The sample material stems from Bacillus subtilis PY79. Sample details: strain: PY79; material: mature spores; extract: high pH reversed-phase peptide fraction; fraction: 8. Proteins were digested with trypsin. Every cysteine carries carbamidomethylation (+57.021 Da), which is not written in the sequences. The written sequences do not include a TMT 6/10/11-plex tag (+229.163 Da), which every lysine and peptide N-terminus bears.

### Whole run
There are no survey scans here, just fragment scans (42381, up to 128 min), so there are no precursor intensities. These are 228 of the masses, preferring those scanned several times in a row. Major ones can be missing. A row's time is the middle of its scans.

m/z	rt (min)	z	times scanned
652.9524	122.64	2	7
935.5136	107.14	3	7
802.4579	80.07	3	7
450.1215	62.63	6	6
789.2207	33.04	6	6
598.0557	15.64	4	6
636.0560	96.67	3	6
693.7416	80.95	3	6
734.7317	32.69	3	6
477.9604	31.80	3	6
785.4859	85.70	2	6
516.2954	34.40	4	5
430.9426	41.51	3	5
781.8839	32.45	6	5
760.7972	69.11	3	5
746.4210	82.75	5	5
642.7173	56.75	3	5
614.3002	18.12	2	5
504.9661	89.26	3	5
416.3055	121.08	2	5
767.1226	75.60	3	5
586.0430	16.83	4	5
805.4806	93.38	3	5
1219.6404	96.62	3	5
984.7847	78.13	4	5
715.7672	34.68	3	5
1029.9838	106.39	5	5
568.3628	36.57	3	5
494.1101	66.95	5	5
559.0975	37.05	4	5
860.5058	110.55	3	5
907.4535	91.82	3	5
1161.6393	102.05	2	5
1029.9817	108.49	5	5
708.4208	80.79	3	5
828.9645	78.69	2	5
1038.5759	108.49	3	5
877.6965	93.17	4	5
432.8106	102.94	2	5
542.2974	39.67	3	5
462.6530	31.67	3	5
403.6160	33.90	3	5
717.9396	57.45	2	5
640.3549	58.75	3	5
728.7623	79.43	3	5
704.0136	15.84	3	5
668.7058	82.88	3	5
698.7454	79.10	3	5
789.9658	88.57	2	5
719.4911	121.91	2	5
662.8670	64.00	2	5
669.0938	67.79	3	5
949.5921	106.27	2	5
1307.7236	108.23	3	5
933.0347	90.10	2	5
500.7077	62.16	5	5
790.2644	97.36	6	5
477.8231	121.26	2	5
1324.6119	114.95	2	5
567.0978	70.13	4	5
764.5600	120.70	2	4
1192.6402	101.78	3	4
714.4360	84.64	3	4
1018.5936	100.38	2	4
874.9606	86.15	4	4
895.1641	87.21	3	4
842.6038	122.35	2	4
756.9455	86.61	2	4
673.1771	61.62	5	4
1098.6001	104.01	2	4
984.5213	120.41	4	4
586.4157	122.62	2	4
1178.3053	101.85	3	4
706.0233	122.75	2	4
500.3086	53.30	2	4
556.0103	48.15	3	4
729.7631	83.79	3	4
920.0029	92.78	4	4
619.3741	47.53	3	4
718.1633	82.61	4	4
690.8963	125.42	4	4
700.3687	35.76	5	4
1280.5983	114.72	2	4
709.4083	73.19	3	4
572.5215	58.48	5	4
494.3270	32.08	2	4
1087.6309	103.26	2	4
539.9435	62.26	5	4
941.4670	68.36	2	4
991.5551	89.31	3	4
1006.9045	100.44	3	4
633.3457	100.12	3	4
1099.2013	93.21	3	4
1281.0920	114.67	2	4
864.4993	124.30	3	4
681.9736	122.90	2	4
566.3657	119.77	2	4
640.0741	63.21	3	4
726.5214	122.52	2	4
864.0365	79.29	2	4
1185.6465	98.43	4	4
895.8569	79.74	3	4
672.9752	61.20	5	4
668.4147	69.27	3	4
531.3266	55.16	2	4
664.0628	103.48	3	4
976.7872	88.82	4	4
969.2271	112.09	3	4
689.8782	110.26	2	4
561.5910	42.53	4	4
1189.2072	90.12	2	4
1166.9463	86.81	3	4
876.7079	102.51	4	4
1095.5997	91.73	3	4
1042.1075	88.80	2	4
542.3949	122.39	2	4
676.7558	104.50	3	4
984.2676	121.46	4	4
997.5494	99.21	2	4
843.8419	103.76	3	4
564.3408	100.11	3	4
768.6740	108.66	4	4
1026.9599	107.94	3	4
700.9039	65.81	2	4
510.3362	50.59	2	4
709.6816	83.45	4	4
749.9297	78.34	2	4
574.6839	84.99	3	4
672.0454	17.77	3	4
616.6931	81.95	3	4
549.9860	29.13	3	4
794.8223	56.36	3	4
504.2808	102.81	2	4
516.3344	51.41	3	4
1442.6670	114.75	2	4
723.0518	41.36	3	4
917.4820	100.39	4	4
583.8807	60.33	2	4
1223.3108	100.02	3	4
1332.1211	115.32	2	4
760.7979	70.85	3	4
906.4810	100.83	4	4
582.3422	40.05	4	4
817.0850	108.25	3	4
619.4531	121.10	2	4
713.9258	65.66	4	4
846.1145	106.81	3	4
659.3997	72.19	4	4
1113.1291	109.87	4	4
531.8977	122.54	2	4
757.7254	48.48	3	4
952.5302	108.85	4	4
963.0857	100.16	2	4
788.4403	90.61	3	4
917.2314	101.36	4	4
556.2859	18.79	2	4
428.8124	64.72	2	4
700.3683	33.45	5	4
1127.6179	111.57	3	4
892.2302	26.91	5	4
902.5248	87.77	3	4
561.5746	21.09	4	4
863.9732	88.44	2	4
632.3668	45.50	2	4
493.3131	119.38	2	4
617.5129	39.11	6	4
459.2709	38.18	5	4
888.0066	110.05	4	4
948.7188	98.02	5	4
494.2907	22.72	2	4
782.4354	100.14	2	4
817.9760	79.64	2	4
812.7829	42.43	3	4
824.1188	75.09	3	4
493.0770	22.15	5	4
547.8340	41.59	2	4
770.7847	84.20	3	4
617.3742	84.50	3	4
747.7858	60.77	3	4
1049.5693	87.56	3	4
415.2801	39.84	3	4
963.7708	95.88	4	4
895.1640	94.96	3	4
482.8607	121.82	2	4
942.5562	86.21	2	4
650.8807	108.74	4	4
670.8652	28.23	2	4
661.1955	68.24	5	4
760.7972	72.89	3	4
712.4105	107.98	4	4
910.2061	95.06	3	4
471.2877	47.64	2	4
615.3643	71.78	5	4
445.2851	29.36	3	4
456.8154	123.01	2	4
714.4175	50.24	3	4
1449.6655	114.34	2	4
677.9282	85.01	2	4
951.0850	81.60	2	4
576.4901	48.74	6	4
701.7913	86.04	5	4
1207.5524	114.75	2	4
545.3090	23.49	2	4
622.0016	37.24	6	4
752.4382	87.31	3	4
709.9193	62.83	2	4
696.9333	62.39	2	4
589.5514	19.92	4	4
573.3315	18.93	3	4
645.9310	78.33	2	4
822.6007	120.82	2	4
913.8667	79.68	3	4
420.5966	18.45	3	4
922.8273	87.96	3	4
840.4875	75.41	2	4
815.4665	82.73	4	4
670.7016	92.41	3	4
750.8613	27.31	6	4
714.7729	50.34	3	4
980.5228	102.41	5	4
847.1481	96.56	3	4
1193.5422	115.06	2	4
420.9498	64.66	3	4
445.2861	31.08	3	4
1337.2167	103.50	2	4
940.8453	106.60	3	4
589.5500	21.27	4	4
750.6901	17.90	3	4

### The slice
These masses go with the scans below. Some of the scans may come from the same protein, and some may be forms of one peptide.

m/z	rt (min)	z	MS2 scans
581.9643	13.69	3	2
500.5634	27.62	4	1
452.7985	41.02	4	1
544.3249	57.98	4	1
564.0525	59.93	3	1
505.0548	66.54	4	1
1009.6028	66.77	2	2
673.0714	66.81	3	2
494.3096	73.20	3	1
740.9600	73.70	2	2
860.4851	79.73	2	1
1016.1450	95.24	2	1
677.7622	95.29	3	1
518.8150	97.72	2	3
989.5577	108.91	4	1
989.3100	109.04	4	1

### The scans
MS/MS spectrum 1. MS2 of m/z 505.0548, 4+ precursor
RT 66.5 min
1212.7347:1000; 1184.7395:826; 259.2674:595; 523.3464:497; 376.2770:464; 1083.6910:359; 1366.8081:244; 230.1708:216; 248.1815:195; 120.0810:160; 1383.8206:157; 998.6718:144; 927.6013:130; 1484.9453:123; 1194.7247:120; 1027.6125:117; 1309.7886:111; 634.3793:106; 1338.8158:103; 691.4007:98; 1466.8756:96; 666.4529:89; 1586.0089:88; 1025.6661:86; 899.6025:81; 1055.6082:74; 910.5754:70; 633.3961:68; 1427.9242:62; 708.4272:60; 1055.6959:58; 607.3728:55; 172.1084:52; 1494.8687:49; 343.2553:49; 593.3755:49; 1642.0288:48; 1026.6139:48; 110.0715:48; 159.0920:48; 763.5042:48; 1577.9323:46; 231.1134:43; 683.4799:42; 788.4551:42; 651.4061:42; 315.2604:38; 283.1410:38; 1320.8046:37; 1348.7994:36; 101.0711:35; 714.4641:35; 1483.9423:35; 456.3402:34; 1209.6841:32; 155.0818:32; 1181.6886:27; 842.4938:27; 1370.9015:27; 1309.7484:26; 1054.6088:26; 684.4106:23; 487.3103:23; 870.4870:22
Labelled peaks:
- y1 +K, 376.2770
- y2 +F, 523.3464
- y3 +Q, 651.4061
- y4 +G, 708.4272
- b1 +I, 343.2553
- b2 +I, 456.3402
- b4 +AR, 683.4799
- b6 +PF, 927.6013
- b8 +VG, 1083.6910
- b9 +E, 1212.7347
- b10 +P, 1309.7886
- b11 +G, 1366.8081
- b12 +Q, 1494.8687
- y3-18, 633.3961
- y3-17, 634.3793
- y4-17, 691.4007
- y5-17, 788.4551
- b4-17, 666.4529
- b5-17, 763.5042
- b6-17, 910.5754
- b9-18, 1194.7247
- b11-18, 1348.7994
- a1, 315.2604
- a6, 899.6025
- a8, 1055.6959
- a9, 1184.7395
- a11, 1338.8158
- a12, 1466.8756
- int. PG, 155.0818
- int. PGQ, 283.1410
- Imm-Q, 101.0711
- Imm-F, 120.0810
- whole tag, 230.1708
Possible identities:
1. IIARPFVGEPGQFK | 0.99

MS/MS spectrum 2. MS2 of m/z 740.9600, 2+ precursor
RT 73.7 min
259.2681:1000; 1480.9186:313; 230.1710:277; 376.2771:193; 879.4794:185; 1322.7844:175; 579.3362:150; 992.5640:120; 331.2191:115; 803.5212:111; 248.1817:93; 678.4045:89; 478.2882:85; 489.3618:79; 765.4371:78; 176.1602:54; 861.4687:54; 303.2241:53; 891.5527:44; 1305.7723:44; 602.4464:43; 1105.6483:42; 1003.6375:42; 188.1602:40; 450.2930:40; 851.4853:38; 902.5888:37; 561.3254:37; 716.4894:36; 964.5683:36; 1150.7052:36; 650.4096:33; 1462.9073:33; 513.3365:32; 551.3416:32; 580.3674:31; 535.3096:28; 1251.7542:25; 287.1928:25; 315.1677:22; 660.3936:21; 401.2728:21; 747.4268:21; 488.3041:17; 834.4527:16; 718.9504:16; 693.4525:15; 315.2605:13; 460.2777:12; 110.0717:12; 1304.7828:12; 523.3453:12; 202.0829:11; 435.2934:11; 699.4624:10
Labelled peaks:
- y1 +K, 376.2771
- y2 +I, 489.3618
- y3 +L, 602.4464
- y4 +N, 716.4894
- y5 +S, 803.5212
- y6 +V, 902.5888
- y7 +T, 1003.6375
- y8 +F, 1150.7052
- b1 +T, 331.2191
- b2 +F, 478.2882
- b3 +T, 579.3362
- b4 +V, 678.4045
- b5 +S, 765.4371
- b6 +N, 879.4794
- b7 +L, 992.5640
- b8 +I, 1105.6483
- y4-17, 699.4624
- b2-18, 460.2777
- b3-18, 561.3254
- b4-18, 660.3936
- b5-18, 747.4268
- b6-18, 861.4687
- a1, 303.2241
- a2, 450.2930
- a3, 551.3416
- a4, 650.4096
- a6, 851.4853
- a7, 964.5683
- prec, 1480.9186
- int. SN, 202.0829
- int. SNL, 315.1677
- whole tag, 230.1710
Possible identities:
1. TFTVSNLIK | 0.99

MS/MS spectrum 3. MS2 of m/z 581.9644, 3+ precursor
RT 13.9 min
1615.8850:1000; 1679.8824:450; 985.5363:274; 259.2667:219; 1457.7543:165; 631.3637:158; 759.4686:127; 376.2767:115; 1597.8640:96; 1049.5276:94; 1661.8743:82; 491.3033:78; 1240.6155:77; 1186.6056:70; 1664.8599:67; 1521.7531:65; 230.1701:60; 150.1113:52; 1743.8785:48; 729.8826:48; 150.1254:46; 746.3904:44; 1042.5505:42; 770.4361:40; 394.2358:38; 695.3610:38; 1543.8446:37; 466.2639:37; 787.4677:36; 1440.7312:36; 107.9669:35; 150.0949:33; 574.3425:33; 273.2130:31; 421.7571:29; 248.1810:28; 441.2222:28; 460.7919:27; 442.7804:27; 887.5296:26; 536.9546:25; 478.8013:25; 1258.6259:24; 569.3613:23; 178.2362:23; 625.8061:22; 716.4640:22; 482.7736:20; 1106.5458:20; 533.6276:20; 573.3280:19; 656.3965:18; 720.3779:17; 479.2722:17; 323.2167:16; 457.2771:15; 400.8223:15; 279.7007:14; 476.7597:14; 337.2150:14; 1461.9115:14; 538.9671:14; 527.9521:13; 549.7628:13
Labelled peaks:
- y1 +K, 376.2767
- y2 +D, 491.3033
- y4 +GM[+15.9949], 695.3610
- b4^2+, 337.2150
- b5 +N, 787.4677
- b5^2+, 394.2358
- b7 +M[+15.9949]D, 1049.5276
- b8 +G, 1106.5458
- y3-64, 574.3425
- y4-64, 631.3637
- y5-64, 746.3904
- b3-17, 569.3613
- b4-17, 656.3965
- b5-17, 770.4361
- b8-64, 1042.5505
- a5, 759.4686
- prec, 1743.8785
- whole tag, 230.1701
Possible identities:
1. RTVSNM[+15.9949]DGM[+15.9949]DK | 0.90

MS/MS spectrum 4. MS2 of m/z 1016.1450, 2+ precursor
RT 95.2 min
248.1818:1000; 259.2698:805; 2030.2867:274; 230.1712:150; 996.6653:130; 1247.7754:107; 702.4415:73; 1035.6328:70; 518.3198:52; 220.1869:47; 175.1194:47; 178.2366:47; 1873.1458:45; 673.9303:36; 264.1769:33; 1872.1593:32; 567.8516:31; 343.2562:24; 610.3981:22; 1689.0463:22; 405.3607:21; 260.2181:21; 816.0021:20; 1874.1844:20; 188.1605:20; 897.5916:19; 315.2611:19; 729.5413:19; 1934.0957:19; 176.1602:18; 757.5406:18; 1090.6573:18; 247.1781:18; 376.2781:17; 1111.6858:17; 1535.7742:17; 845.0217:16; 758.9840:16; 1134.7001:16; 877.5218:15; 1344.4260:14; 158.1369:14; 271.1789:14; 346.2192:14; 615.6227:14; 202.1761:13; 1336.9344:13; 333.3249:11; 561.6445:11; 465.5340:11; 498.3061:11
Labelled peaks:
- y1 +R, 175.1194
- y8, 897.5916
- y9 +V, 996.6653
- y10 +D, 1111.6858
- y13 +GKY, 1689.0463
- y13^2+, 845.0217
- b1 +L, 343.2562
- b3 +GK, 757.5406
- b5 +YD, 1035.6328
- b6 +V, 1134.7001
- b7 +L, 1247.7754
- b8^2+ +V, 673.9303
- b9^2+ +G, 702.4415
- b10^2+ +I, 758.9840
- b11^2+ +N, 816.0021
- y2-17, 271.1789
- y4-17, 498.3061
- a1, 315.2611
- a3, 729.5413
- whole tag, 230.1712
Possible identities:
1. LGKYDVLVGINLLR | 0.99

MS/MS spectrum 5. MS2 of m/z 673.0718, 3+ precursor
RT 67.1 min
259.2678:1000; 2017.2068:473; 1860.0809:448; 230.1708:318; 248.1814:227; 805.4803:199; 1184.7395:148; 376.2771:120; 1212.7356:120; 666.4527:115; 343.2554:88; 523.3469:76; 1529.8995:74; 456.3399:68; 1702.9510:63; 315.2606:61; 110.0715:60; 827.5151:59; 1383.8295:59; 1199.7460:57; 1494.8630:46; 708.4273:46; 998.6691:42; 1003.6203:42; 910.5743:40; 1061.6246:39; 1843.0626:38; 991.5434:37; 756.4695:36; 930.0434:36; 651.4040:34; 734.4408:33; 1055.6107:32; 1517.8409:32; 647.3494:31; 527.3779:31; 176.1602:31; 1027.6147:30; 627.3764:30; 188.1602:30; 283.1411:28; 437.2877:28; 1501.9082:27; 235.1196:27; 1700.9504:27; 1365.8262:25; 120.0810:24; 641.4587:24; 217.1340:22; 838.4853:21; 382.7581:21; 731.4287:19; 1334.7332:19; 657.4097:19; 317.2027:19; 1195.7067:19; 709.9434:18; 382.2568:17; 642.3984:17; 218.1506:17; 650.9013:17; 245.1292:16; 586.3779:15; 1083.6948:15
Same neutral mass as scan 1, at another charge. The peaks in common include that scan's b2, b8, b9, b12, y1, y2, y3 and y4.
Labelled peaks:
- y1 +K, 376.2771
- y2 +F, 523.3469
- y3 +Q, 651.4040
- y4 +G, 708.4273
- y5 +P, 805.4803
- y7 +GE, 991.5434
- y10 +PFV, 1334.7332
- b1 +I, 343.2554
- b2 +I, 456.3399
- b3 +A, 527.3779
- b8, 1083.6948
- b9 +E, 1212.7356
- b12 +PGQ, 1494.8630
- b4-17, 666.4527
- b5-17^2+, 382.2568
- b6-17, 910.5743
- b9-17, 1195.7067
- a1, 315.2606
- a9, 1184.7395
- prec, 2017.2068
- int. PGQ, 283.1411
- Imm-F, 120.0810
- whole tag, 230.1708
Possible identities:
1. IIARPFVGEPGQFK | 0.99

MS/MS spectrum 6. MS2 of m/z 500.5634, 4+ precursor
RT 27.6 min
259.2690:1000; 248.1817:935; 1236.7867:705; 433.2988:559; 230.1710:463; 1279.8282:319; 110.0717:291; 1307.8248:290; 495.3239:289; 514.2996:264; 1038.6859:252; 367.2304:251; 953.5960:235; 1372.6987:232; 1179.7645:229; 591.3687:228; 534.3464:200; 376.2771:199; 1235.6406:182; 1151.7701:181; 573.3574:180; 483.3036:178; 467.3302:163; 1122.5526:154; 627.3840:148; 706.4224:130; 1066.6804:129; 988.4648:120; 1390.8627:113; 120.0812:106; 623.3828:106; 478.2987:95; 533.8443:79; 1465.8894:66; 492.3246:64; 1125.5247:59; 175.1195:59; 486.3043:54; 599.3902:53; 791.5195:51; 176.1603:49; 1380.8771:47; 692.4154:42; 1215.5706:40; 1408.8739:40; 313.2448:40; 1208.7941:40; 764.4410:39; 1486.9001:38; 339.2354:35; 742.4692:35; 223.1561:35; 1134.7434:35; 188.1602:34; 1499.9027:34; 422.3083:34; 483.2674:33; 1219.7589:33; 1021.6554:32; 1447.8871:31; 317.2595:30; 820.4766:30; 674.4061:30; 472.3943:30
Labelled peaks:
- y1 +K, 376.2771
- y2 +G, 433.2988
- y3 +T, 534.3464
- y4 +G, 591.3687
- y5 +T, 692.4154
- y7 +GA, 820.4766
- b4, 953.5960
- b5 +L, 1066.6804
- b5^2+, 533.8443
- b6 +L, 1179.7645
- b7 +G, 1236.7867
- b8 +A, 1307.8248
- b9 +T, 1408.8739
- b10 +G, 1465.8894
- y4-18, 573.3574
- y5-18, 674.4061
- b7-17, 1219.7589
- b9-18, 1390.8627
- b10-18, 1447.8871
- a5, 1038.6859
- a6, 1151.7701
- a7, 1208.7941
- a8, 1279.8282
- a9, 1380.8771
- Imm-H, 110.0717
- whole tag, 230.1710
Possible identities:
1. KHQTLLGATGTGK | 0.98

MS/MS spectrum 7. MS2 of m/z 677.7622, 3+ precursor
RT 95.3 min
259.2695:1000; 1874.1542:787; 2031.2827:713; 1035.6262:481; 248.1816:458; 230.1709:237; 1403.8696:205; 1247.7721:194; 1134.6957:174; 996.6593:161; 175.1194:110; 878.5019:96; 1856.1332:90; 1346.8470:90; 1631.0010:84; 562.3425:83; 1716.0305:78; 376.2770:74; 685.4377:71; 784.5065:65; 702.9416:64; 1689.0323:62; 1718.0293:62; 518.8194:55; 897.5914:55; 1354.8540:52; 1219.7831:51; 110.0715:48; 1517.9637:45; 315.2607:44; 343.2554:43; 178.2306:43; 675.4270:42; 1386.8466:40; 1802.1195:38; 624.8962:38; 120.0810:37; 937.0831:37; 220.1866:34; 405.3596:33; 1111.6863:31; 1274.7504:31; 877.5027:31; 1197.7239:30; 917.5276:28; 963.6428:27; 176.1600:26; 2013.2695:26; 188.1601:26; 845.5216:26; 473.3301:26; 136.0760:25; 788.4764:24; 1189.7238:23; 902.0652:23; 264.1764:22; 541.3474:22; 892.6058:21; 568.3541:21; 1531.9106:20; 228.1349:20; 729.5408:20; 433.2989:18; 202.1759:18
The same neutral mass as scan 4, at another charge and at about the same time. Recurring here: that scan's b5, b6, b7, y1, y8, y9, y10 and y13.
Labelled peaks:
- y1 +R, 175.1194
- y6, 685.4377
- y7 +V, 784.5065
- y8 +L, 897.5914
- y9 +V, 996.6593
- y10 +D, 1111.6863
- y11 +Y, 1274.7504
- y13 +GK, 1689.0323
- b1 +L, 343.2554
- b5, 1035.6262
- b6 +V, 1134.6957
- b7 +L, 1247.7721
- b8 +V, 1346.8470
- b9 +G, 1403.8696
- b11 +IN, 1631.0010
- b9-17, 1386.8466
- a1, 315.2607
- a3, 729.5408
- a7, 1219.7831
- prec, 2031.2827
- Imm-Y, 136.0760
- whole tag, 230.1709
Possible identities:
1. LGKYDVLVGINLLR | 0.99

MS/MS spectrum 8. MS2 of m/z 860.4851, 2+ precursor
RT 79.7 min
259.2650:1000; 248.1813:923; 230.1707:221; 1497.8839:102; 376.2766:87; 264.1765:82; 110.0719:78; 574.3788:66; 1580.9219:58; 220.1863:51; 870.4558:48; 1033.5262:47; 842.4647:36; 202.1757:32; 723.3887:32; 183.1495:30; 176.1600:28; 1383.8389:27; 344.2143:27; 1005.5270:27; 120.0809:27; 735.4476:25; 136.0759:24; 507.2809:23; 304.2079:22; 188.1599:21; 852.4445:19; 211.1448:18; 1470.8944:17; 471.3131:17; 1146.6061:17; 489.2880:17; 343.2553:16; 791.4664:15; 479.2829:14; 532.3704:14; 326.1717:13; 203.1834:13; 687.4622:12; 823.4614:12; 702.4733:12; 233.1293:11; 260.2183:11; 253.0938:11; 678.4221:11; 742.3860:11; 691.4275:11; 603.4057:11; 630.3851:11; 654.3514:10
Labelled peaks:
- y1 +K, 376.2766
- y3 +PT, 574.3788
- y4 +I, 687.4622
- b3 +GTT, 489.2880
- b5 +FS, 723.3887
- b6 +F, 870.4558
- b7 +Y, 1033.5262
- b8 +I, 1146.6061
- b6-18, 852.4445
- a6, 842.4647
- a7, 1005.5270
- Imm-F, 120.0809
- Imm-Y, 136.0759
- whole tag, 230.1707
Possible identities:
1. GTTFSFYIPTK | 0.90

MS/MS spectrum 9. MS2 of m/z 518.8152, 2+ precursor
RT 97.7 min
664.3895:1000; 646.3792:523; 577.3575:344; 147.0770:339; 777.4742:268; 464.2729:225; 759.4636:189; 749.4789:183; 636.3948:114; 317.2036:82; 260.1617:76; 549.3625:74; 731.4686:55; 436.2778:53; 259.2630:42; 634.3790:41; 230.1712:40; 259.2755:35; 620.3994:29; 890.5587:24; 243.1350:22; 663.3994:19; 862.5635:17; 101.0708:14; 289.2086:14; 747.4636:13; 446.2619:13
Labelled peaks:
- y1 +Q, 147.0770
- y2 +L, 260.1617
- b1 +S, 317.2036
- b2 +F, 464.2729
- b3 +L, 577.3575
- b4 +S, 664.3895
- b5 +L, 777.4742
- b6 +L, 890.5587
- y2-17, 243.1350
- b2-18, 446.2619
- b4-18, 646.3792
- b5-18, 759.4636
- a1, 289.2086
- a2, 436.2778
- a3, 549.3625
- a4, 636.3948
- a5, 749.4789
- a6, 862.5635
- Imm-Q, 101.0708
- whole tag, 230.1712
Possible identities:
1. SFLSLLQ | 0.99

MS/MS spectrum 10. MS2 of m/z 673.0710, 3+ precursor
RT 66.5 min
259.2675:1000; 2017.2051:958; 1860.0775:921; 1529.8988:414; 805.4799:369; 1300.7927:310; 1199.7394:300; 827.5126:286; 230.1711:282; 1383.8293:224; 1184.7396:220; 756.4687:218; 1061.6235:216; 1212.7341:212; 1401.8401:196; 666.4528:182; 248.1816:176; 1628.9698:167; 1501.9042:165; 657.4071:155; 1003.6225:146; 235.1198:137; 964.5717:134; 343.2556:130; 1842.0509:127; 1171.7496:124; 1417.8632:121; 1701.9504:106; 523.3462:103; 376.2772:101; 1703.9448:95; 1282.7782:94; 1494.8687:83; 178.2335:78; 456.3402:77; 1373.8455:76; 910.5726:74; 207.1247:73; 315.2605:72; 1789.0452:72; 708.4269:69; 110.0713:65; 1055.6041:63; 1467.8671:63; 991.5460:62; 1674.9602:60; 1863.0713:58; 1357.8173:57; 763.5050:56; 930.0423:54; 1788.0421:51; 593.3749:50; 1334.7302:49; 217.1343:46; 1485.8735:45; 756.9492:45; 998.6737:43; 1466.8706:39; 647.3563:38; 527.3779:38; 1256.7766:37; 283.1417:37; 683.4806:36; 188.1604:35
The same neutral mass as scan 1, at another charge and at about the same time. The peaks in common include that scan's b1, b2, b4, b9, b12, y1, y2 and y4.
Labelled peaks:
- y1 +K, 376.2772
- y2 +F, 523.3462
- y4 +GQ, 708.4269
- y5 +P, 805.4799
- y7 +GE, 991.5460
- y10 +PFV, 1334.7302
- y13 +IAR, 1674.9602
- b1 +I, 343.2556
- b2 +I, 456.3402
- b3 +A, 527.3779
- b4 +R, 683.4806
- b9, 1212.7341
- b12 +PGQ, 1494.8687
- b4-17, 666.4528
- b5-17, 763.5050
- b6-17, 910.5726
- a1, 315.2605
- a9, 1184.7396
- a12, 1466.8706
- prec, 2017.2051
- whole tag, 230.1711
- a12 13C, 1467.8671
Possible identities:
1. IIARPFVGEPGQFK | 0.99

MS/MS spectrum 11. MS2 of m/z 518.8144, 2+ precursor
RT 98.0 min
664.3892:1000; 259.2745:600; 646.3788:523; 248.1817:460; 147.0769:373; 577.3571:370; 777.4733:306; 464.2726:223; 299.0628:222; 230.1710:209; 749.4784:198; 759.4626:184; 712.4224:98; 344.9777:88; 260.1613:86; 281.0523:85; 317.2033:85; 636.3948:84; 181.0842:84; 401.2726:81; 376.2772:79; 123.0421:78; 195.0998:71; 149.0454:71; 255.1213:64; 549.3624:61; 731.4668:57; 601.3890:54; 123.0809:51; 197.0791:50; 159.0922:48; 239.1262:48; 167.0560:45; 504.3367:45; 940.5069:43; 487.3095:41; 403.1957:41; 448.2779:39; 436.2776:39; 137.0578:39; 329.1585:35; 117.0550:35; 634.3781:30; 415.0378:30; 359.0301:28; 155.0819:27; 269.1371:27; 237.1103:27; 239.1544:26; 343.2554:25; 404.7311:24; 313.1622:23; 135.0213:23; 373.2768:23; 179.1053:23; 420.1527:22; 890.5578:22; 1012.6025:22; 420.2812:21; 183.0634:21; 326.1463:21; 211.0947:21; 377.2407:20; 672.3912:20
The same precursor as scan 9 and at about the same time. Shared peaks include scan 9's b1, b2, b3, b4, b5, b6, y1 and y2.
Labelled peaks:
- y1 +Q, 147.0769
- y2 +L, 260.1613
- b1 +S, 317.2033
- b2 +F, 464.2726
- b3 +L, 577.3571
- b4 +S, 664.3892
- b5 +L, 777.4733
- b6 +L, 890.5578
- b4-18, 646.3788
- b5-18, 759.4626
- a2, 436.2776
- a3, 549.3624
- a4, 636.3948
- a5, 749.4784
- whole tag, 230.1710
Possible identities:
1. SFLSLLQ | 0.99

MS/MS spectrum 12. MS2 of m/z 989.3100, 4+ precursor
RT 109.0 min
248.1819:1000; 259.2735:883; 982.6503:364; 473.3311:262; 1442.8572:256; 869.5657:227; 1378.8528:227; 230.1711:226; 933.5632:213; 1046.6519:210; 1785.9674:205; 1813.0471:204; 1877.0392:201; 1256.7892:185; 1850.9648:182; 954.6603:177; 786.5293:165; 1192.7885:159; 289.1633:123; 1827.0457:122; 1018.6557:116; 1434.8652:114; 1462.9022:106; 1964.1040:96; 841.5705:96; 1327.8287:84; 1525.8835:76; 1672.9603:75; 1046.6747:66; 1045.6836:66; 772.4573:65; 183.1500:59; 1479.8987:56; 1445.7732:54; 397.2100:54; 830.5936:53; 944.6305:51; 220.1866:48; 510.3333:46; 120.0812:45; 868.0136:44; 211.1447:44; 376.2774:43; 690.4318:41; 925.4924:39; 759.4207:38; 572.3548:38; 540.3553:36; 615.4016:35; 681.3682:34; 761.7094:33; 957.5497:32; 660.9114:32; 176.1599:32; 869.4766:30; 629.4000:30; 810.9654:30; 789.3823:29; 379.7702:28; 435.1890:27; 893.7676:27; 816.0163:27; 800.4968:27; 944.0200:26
Labelled peaks:
- y1 +K, 376.2774
- y2 +P, 473.3311
- y3 +K, 830.5936
- y4 +N, 944.6305
- y5 +T, 1045.6836
- y7^2+ +FQ, 660.9114
- y8 +N, 1434.8652
- y10^2+ +AD, 810.9654
- b3 +KAQ, 786.5293
- b4 +M[+15.9949], 933.5632
- b5 +L, 1046.6519
- b6^2+ +P, 572.3548
- b7 +L, 1256.7892
- b8 +A, 1327.8287
- b9 +D, 1442.8572
- b10^2+ +T, 772.4573
- b13 +FAD, 1877.0392
- b4-64, 869.5657
- b5-64, 982.6503
- b7-64, 1192.7885
- b9-64, 1378.8528
- b10-64, 1479.8987
- b10-18, 1525.8835
- b11-18, 1672.9603
- b13-64, 1813.0471
- b23-17^2+, 1445.7732
- a5, 1018.6557
- int. PLAD, 397.2100
- int. ADTF, 435.1890
- Imm-F, 120.0812
- whole tag, 230.1711
Possible identities:
1. KAQM[+15.9949]LPLADTFADIGATIADNFQTNKPK at M+2 | 0.98

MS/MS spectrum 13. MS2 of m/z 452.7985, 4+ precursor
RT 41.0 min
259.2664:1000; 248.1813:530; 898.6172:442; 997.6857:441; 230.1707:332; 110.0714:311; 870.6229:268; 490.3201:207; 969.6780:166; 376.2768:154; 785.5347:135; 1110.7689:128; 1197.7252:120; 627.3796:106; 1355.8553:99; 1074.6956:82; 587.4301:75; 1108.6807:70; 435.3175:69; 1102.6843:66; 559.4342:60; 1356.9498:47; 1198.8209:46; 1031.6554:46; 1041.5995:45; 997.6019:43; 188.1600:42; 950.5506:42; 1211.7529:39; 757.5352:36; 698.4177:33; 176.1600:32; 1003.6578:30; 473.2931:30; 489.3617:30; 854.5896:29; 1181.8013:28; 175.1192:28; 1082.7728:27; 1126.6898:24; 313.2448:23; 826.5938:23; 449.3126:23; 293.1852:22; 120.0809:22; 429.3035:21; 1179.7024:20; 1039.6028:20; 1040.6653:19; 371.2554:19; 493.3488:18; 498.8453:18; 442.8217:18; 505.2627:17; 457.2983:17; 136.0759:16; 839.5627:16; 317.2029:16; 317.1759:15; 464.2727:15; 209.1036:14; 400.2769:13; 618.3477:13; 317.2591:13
Labelled peaks:
- y1 +K, 376.2768
- y2 +N, 490.3201
- y3 +H, 627.3796
- y4 +A, 698.4177
- b1 +K, 587.4301
- b3 +PT, 785.5347
- b4 +L, 898.6172
- b5 +V, 997.6857
- b6 +I, 1110.7689
- b7 +A, 1181.8013
- y2-17, 473.2931
- a1, 559.4342
- a3, 757.5352
- a4, 870.6229
- a6, 1082.7728
- Imm-H, 110.0714
- whole tag, 230.1707
Possible identities:
1. KPTLVIAHNK | 0.99

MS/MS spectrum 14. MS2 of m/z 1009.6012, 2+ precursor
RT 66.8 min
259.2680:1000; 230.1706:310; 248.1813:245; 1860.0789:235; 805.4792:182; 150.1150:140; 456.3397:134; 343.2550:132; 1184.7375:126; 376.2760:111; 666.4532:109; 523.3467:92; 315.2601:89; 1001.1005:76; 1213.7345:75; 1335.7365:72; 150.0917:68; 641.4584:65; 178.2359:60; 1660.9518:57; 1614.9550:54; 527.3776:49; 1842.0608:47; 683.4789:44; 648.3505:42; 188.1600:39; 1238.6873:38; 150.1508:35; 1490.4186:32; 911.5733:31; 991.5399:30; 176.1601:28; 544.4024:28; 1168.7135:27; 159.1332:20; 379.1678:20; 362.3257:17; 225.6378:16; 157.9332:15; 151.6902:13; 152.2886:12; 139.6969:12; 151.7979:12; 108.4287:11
Labelled peaks:
- y1 +K, 376.2760
- y2 +F, 523.3467
- y5 +PGQ, 805.4792
- y7 +GE, 991.5399
- b1 +I, 343.2550
- b2 +I, 456.3397
- b3 +A, 527.3776
- b4 +R, 683.4789
- b4-17, 666.4532
- a1, 315.2601
- whole tag, 230.1706
Possible identities:
1. IIARPFVGEPGQFK at M+1 | 0.99

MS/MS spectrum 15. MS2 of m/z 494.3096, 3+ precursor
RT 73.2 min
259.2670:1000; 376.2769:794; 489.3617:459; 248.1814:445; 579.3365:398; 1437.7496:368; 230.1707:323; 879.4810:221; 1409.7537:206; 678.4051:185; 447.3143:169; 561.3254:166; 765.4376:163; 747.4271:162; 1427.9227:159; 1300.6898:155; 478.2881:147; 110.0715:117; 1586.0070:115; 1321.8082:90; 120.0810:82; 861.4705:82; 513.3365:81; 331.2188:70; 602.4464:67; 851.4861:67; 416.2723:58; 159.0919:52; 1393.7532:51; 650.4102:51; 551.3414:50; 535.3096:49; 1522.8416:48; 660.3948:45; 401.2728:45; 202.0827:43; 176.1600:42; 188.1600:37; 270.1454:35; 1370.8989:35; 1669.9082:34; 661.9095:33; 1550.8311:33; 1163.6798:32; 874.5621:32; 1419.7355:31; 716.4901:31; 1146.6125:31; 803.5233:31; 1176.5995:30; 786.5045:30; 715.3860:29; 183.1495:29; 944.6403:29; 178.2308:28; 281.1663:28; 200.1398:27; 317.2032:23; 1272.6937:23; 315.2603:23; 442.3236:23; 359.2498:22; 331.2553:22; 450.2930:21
The same neutral mass as scan 2, at another charge and at about the same time. The peaks in common include scan 2's b4, b5, b6, y1, y2, y3, y4 and y5.
Labelled peaks:
- y1 +K, 376.2769
- y2 +I, 489.3617
- y3 +L, 602.4464
- y4 +N, 716.4901
- y5 +S, 803.5233
- b1 +T, 331.2188
- b2 +F, 478.2881
- b3 +T, 579.3365
- b4 +V, 678.4051
- b5 +S, 765.4376
- b6 +N, 879.4810
- y1-17, 359.2498
- b3-18, 561.3254
- b4-18, 660.3948
- b5-18, 747.4271
- b6-18, 861.4705
- a2, 450.2930
- a3, 551.3414
- a4, 650.4102
- a6, 851.4861
- int. SN, 202.0827
- Imm-F, 120.0810
- whole tag, 230.1707
Possible identities:
1. TFTVSNLIK | 0.99

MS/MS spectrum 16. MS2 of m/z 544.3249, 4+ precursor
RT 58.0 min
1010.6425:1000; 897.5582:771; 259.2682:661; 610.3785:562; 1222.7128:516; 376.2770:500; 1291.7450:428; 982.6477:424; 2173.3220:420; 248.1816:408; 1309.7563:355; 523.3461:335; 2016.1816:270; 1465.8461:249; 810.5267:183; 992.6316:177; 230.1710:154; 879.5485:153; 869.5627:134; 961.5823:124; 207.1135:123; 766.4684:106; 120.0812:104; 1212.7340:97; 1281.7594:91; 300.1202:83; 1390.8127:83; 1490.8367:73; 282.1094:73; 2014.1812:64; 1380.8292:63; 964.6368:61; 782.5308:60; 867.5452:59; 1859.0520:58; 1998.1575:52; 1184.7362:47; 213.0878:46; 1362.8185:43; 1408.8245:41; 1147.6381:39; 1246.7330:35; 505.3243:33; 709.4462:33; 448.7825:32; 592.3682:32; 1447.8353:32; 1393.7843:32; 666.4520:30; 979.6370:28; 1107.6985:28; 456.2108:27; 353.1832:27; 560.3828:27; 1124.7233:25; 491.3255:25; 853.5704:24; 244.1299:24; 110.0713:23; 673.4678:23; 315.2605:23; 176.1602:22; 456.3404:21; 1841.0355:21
Labelled peaks:
- y6, 961.5823
- y8 +GE, 1147.6381
- y10 +FV, 1393.7843
- y11 +P, 1490.8367
- b2 +II, 456.3404
- b9, 1212.7340
- b4-17, 666.4520
- b7-17^2+, 505.3243
- a1, 315.2605
- a9, 1184.7362
- prec, 2173.3220
- Imm-F, 120.0812
- whole tag, 230.1710
Possible identities:
1. IIARPFVGEPGQFKR at M+1 | 0.50
2. anything else | 0.50

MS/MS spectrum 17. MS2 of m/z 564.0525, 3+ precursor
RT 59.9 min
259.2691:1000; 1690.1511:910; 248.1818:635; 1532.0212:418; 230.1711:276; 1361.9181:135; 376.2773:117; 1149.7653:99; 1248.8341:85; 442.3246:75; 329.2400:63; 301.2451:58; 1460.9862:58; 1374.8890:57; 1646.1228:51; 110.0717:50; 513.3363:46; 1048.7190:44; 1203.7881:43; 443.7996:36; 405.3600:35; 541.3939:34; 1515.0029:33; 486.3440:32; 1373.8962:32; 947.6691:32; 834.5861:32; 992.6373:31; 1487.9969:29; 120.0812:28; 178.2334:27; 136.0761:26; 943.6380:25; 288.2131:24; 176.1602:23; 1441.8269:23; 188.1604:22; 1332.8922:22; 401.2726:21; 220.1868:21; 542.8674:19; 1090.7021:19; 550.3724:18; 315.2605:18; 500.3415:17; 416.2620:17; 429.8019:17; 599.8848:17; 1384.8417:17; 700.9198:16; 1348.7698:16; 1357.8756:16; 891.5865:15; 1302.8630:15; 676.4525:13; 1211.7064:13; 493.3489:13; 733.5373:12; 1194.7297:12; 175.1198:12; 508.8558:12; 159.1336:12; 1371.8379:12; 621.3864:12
Labelled peaks:
- y1 +K, 376.2773
- y2 +K, 733.5373
- y3 +T, 834.5861
- y4 +L, 947.6691
- y5 +T, 1048.7190
- y6 +T, 1149.7653
- y7 +V, 1248.8341
- y8 +L, 1361.9181
- b1 +V, 329.2400
- b2 +L, 442.3246
- b3 +V, 541.3939
- a1, 301.2451
- prec, 1690.1511
- whole tag, 230.1711
Possible identities:
1. VLVTTLTKK | 0.99

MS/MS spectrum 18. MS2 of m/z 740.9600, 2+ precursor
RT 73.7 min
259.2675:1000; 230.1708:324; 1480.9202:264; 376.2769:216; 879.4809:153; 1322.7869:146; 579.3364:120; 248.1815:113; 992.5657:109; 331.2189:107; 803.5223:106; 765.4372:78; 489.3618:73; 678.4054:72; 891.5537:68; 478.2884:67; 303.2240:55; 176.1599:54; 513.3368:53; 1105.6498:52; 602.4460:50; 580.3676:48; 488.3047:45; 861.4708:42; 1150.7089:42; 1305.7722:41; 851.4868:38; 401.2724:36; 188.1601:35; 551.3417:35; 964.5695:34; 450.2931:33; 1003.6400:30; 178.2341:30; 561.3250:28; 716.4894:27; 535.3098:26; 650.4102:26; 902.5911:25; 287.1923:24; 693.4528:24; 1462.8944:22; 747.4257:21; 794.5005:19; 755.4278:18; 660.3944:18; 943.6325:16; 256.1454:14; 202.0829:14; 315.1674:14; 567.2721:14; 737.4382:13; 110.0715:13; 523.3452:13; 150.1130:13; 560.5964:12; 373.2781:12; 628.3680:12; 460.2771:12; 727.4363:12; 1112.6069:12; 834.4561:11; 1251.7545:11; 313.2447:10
Same precursor as scan 2 and at about the same time. The peaks in common include that scan's y1, y2, y3, y4, y5, y6, y7 and y8.
Labelled peaks:
- y1 +K, 376.2769
- y2 +I, 489.3618
- y3 +L, 602.4460
- y4 +N, 716.4894
- y5 +S, 803.5223
- y6 +V, 902.5911
- y7 +T, 1003.6400
- y8 +F, 1150.7089
- b1 +T, 331.2189
- b2 +F, 478.2884
- b3 +T, 579.3364
- b4 +V, 678.4054
- b5 +S, 765.4372
- b6 +N, 879.4809
- b7 +L, 992.5657
- b8 +I, 1105.6498
- b2-18, 460.2771
- b3-18, 561.3250
- b4-18, 660.3944
- b5-18, 747.4257
- b6-18, 861.4708
- a1, 303.2240
- a2, 450.2931
- a3, 551.3417
- a4, 650.4102
- a5, 737.4382
- a6, 851.4868
- a7, 964.5695
- prec, 1480.9202
- int. SNL, 315.1674
- whole tag, 230.1708
Possible identities:
1. TFTVSNLIK | 0.99

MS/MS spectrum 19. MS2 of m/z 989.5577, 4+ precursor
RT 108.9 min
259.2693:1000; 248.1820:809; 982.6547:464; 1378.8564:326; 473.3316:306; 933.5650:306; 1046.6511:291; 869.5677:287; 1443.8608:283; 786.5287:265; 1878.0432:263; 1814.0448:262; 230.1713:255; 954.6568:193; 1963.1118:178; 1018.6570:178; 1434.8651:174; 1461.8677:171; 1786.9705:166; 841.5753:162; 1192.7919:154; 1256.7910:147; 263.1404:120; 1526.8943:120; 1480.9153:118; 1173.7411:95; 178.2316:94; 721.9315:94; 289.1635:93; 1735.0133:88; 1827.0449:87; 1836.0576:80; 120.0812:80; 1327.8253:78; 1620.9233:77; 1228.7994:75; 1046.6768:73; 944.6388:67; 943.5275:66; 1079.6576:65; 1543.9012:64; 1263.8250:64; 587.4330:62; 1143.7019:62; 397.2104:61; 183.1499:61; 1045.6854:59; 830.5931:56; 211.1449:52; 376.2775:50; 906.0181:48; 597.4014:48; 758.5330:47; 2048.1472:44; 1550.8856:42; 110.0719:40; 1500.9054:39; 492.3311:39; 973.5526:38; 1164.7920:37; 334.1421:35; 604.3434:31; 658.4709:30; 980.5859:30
Labelled peaks:
- y1 +K, 376.2775
- y2 +P, 473.3316
- y3 +K, 830.5931
- y4 +N, 944.6388
- y5 +T, 1045.6854
- y6 +Q, 1173.7411
- y8 +NF, 1434.8651
- y10 +AD, 1620.9233
- y14, 1963.1118
- b1 +K, 587.4330
- b2 +A, 658.4709
- b3 +Q, 786.5287
- b4 +M[+15.9949], 933.5650
- b5 +L, 1046.6511
- b6 +P, 1143.7019
- b7 +L, 1256.7910
- b8 +A, 1327.8253
- b9^2+ +D, 721.9315
- b10 +T, 1543.9012
- y14-17^2+, 973.5526
- b4-64, 869.5677
- b5-64, 982.6547
- b7-64, 1192.7919
- b8-64, 1263.8250
- b9-64, 1378.8564
- a3, 758.5330
- a5, 1018.6570
- a7, 1228.7994
- int. FAD, 334.1421
- int. PLAD, 397.2104
- Imm-F, 120.0812
- whole tag, 230.1713
Possible identities:
1. KAQM[+15.9949]LPLADTFADIGATIADNFQTNKPK at M+3 | 0.99

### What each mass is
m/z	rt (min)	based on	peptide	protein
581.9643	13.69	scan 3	RTVSNM[+15.9949]DGM[+15.9949]DK	drm
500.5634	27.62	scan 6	KHQTLLGATGTGK	uvrB
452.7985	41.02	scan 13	KPTLVIAHNK	uvrB
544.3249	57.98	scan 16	IIARPFVGEPGQFKR at M+1 (only a guess)	drm, if the peptide is right
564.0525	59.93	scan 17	VLVTTLTKK	uvrB
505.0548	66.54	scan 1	IIARPFVGEPGQFK	drm
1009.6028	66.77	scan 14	IIARPFVGEPGQFK at M+1	drm
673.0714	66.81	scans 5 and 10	IIARPFVGEPGQFK	drm
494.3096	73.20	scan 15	TFTVSNLIK	uvrB
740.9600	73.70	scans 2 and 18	TFTVSNLIK	uvrB
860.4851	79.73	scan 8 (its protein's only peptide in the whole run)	GTTFSFYIPTK	resE (rests on one peptide)
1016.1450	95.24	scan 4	LGKYDVLVGINLLR	uvrB
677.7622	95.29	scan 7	LGKYDVLVGINLLR	uvrB
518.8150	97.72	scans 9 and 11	SFLSLLQ	drm
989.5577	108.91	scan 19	KAQM[+15.9949]LPLADTFADIGATIADNFQTNKPK at M+3	drm
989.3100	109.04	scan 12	KAQM[+15.9949]LPLADTFADIGATIADNFQTNKPK at M+2	drm

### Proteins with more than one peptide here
- Scans 1, 3, 5, 9, 10, 11, 12, 14 and 19: 4 peptides of Phosphopentomutase (drm, P46353). These scans cover residues 196-209, 257-267, 357-384 and 388-394 of its 394 residues. Scan 16 may belong here too.
- Scans 2, 4, 6, 7, 13, 15, 17 and 18: 5 peptides of UvrABC system protein B (uvrB, P37954). These scans cover residues 33-54, 58-67, 448-456 and 493-506 of its 661 residues.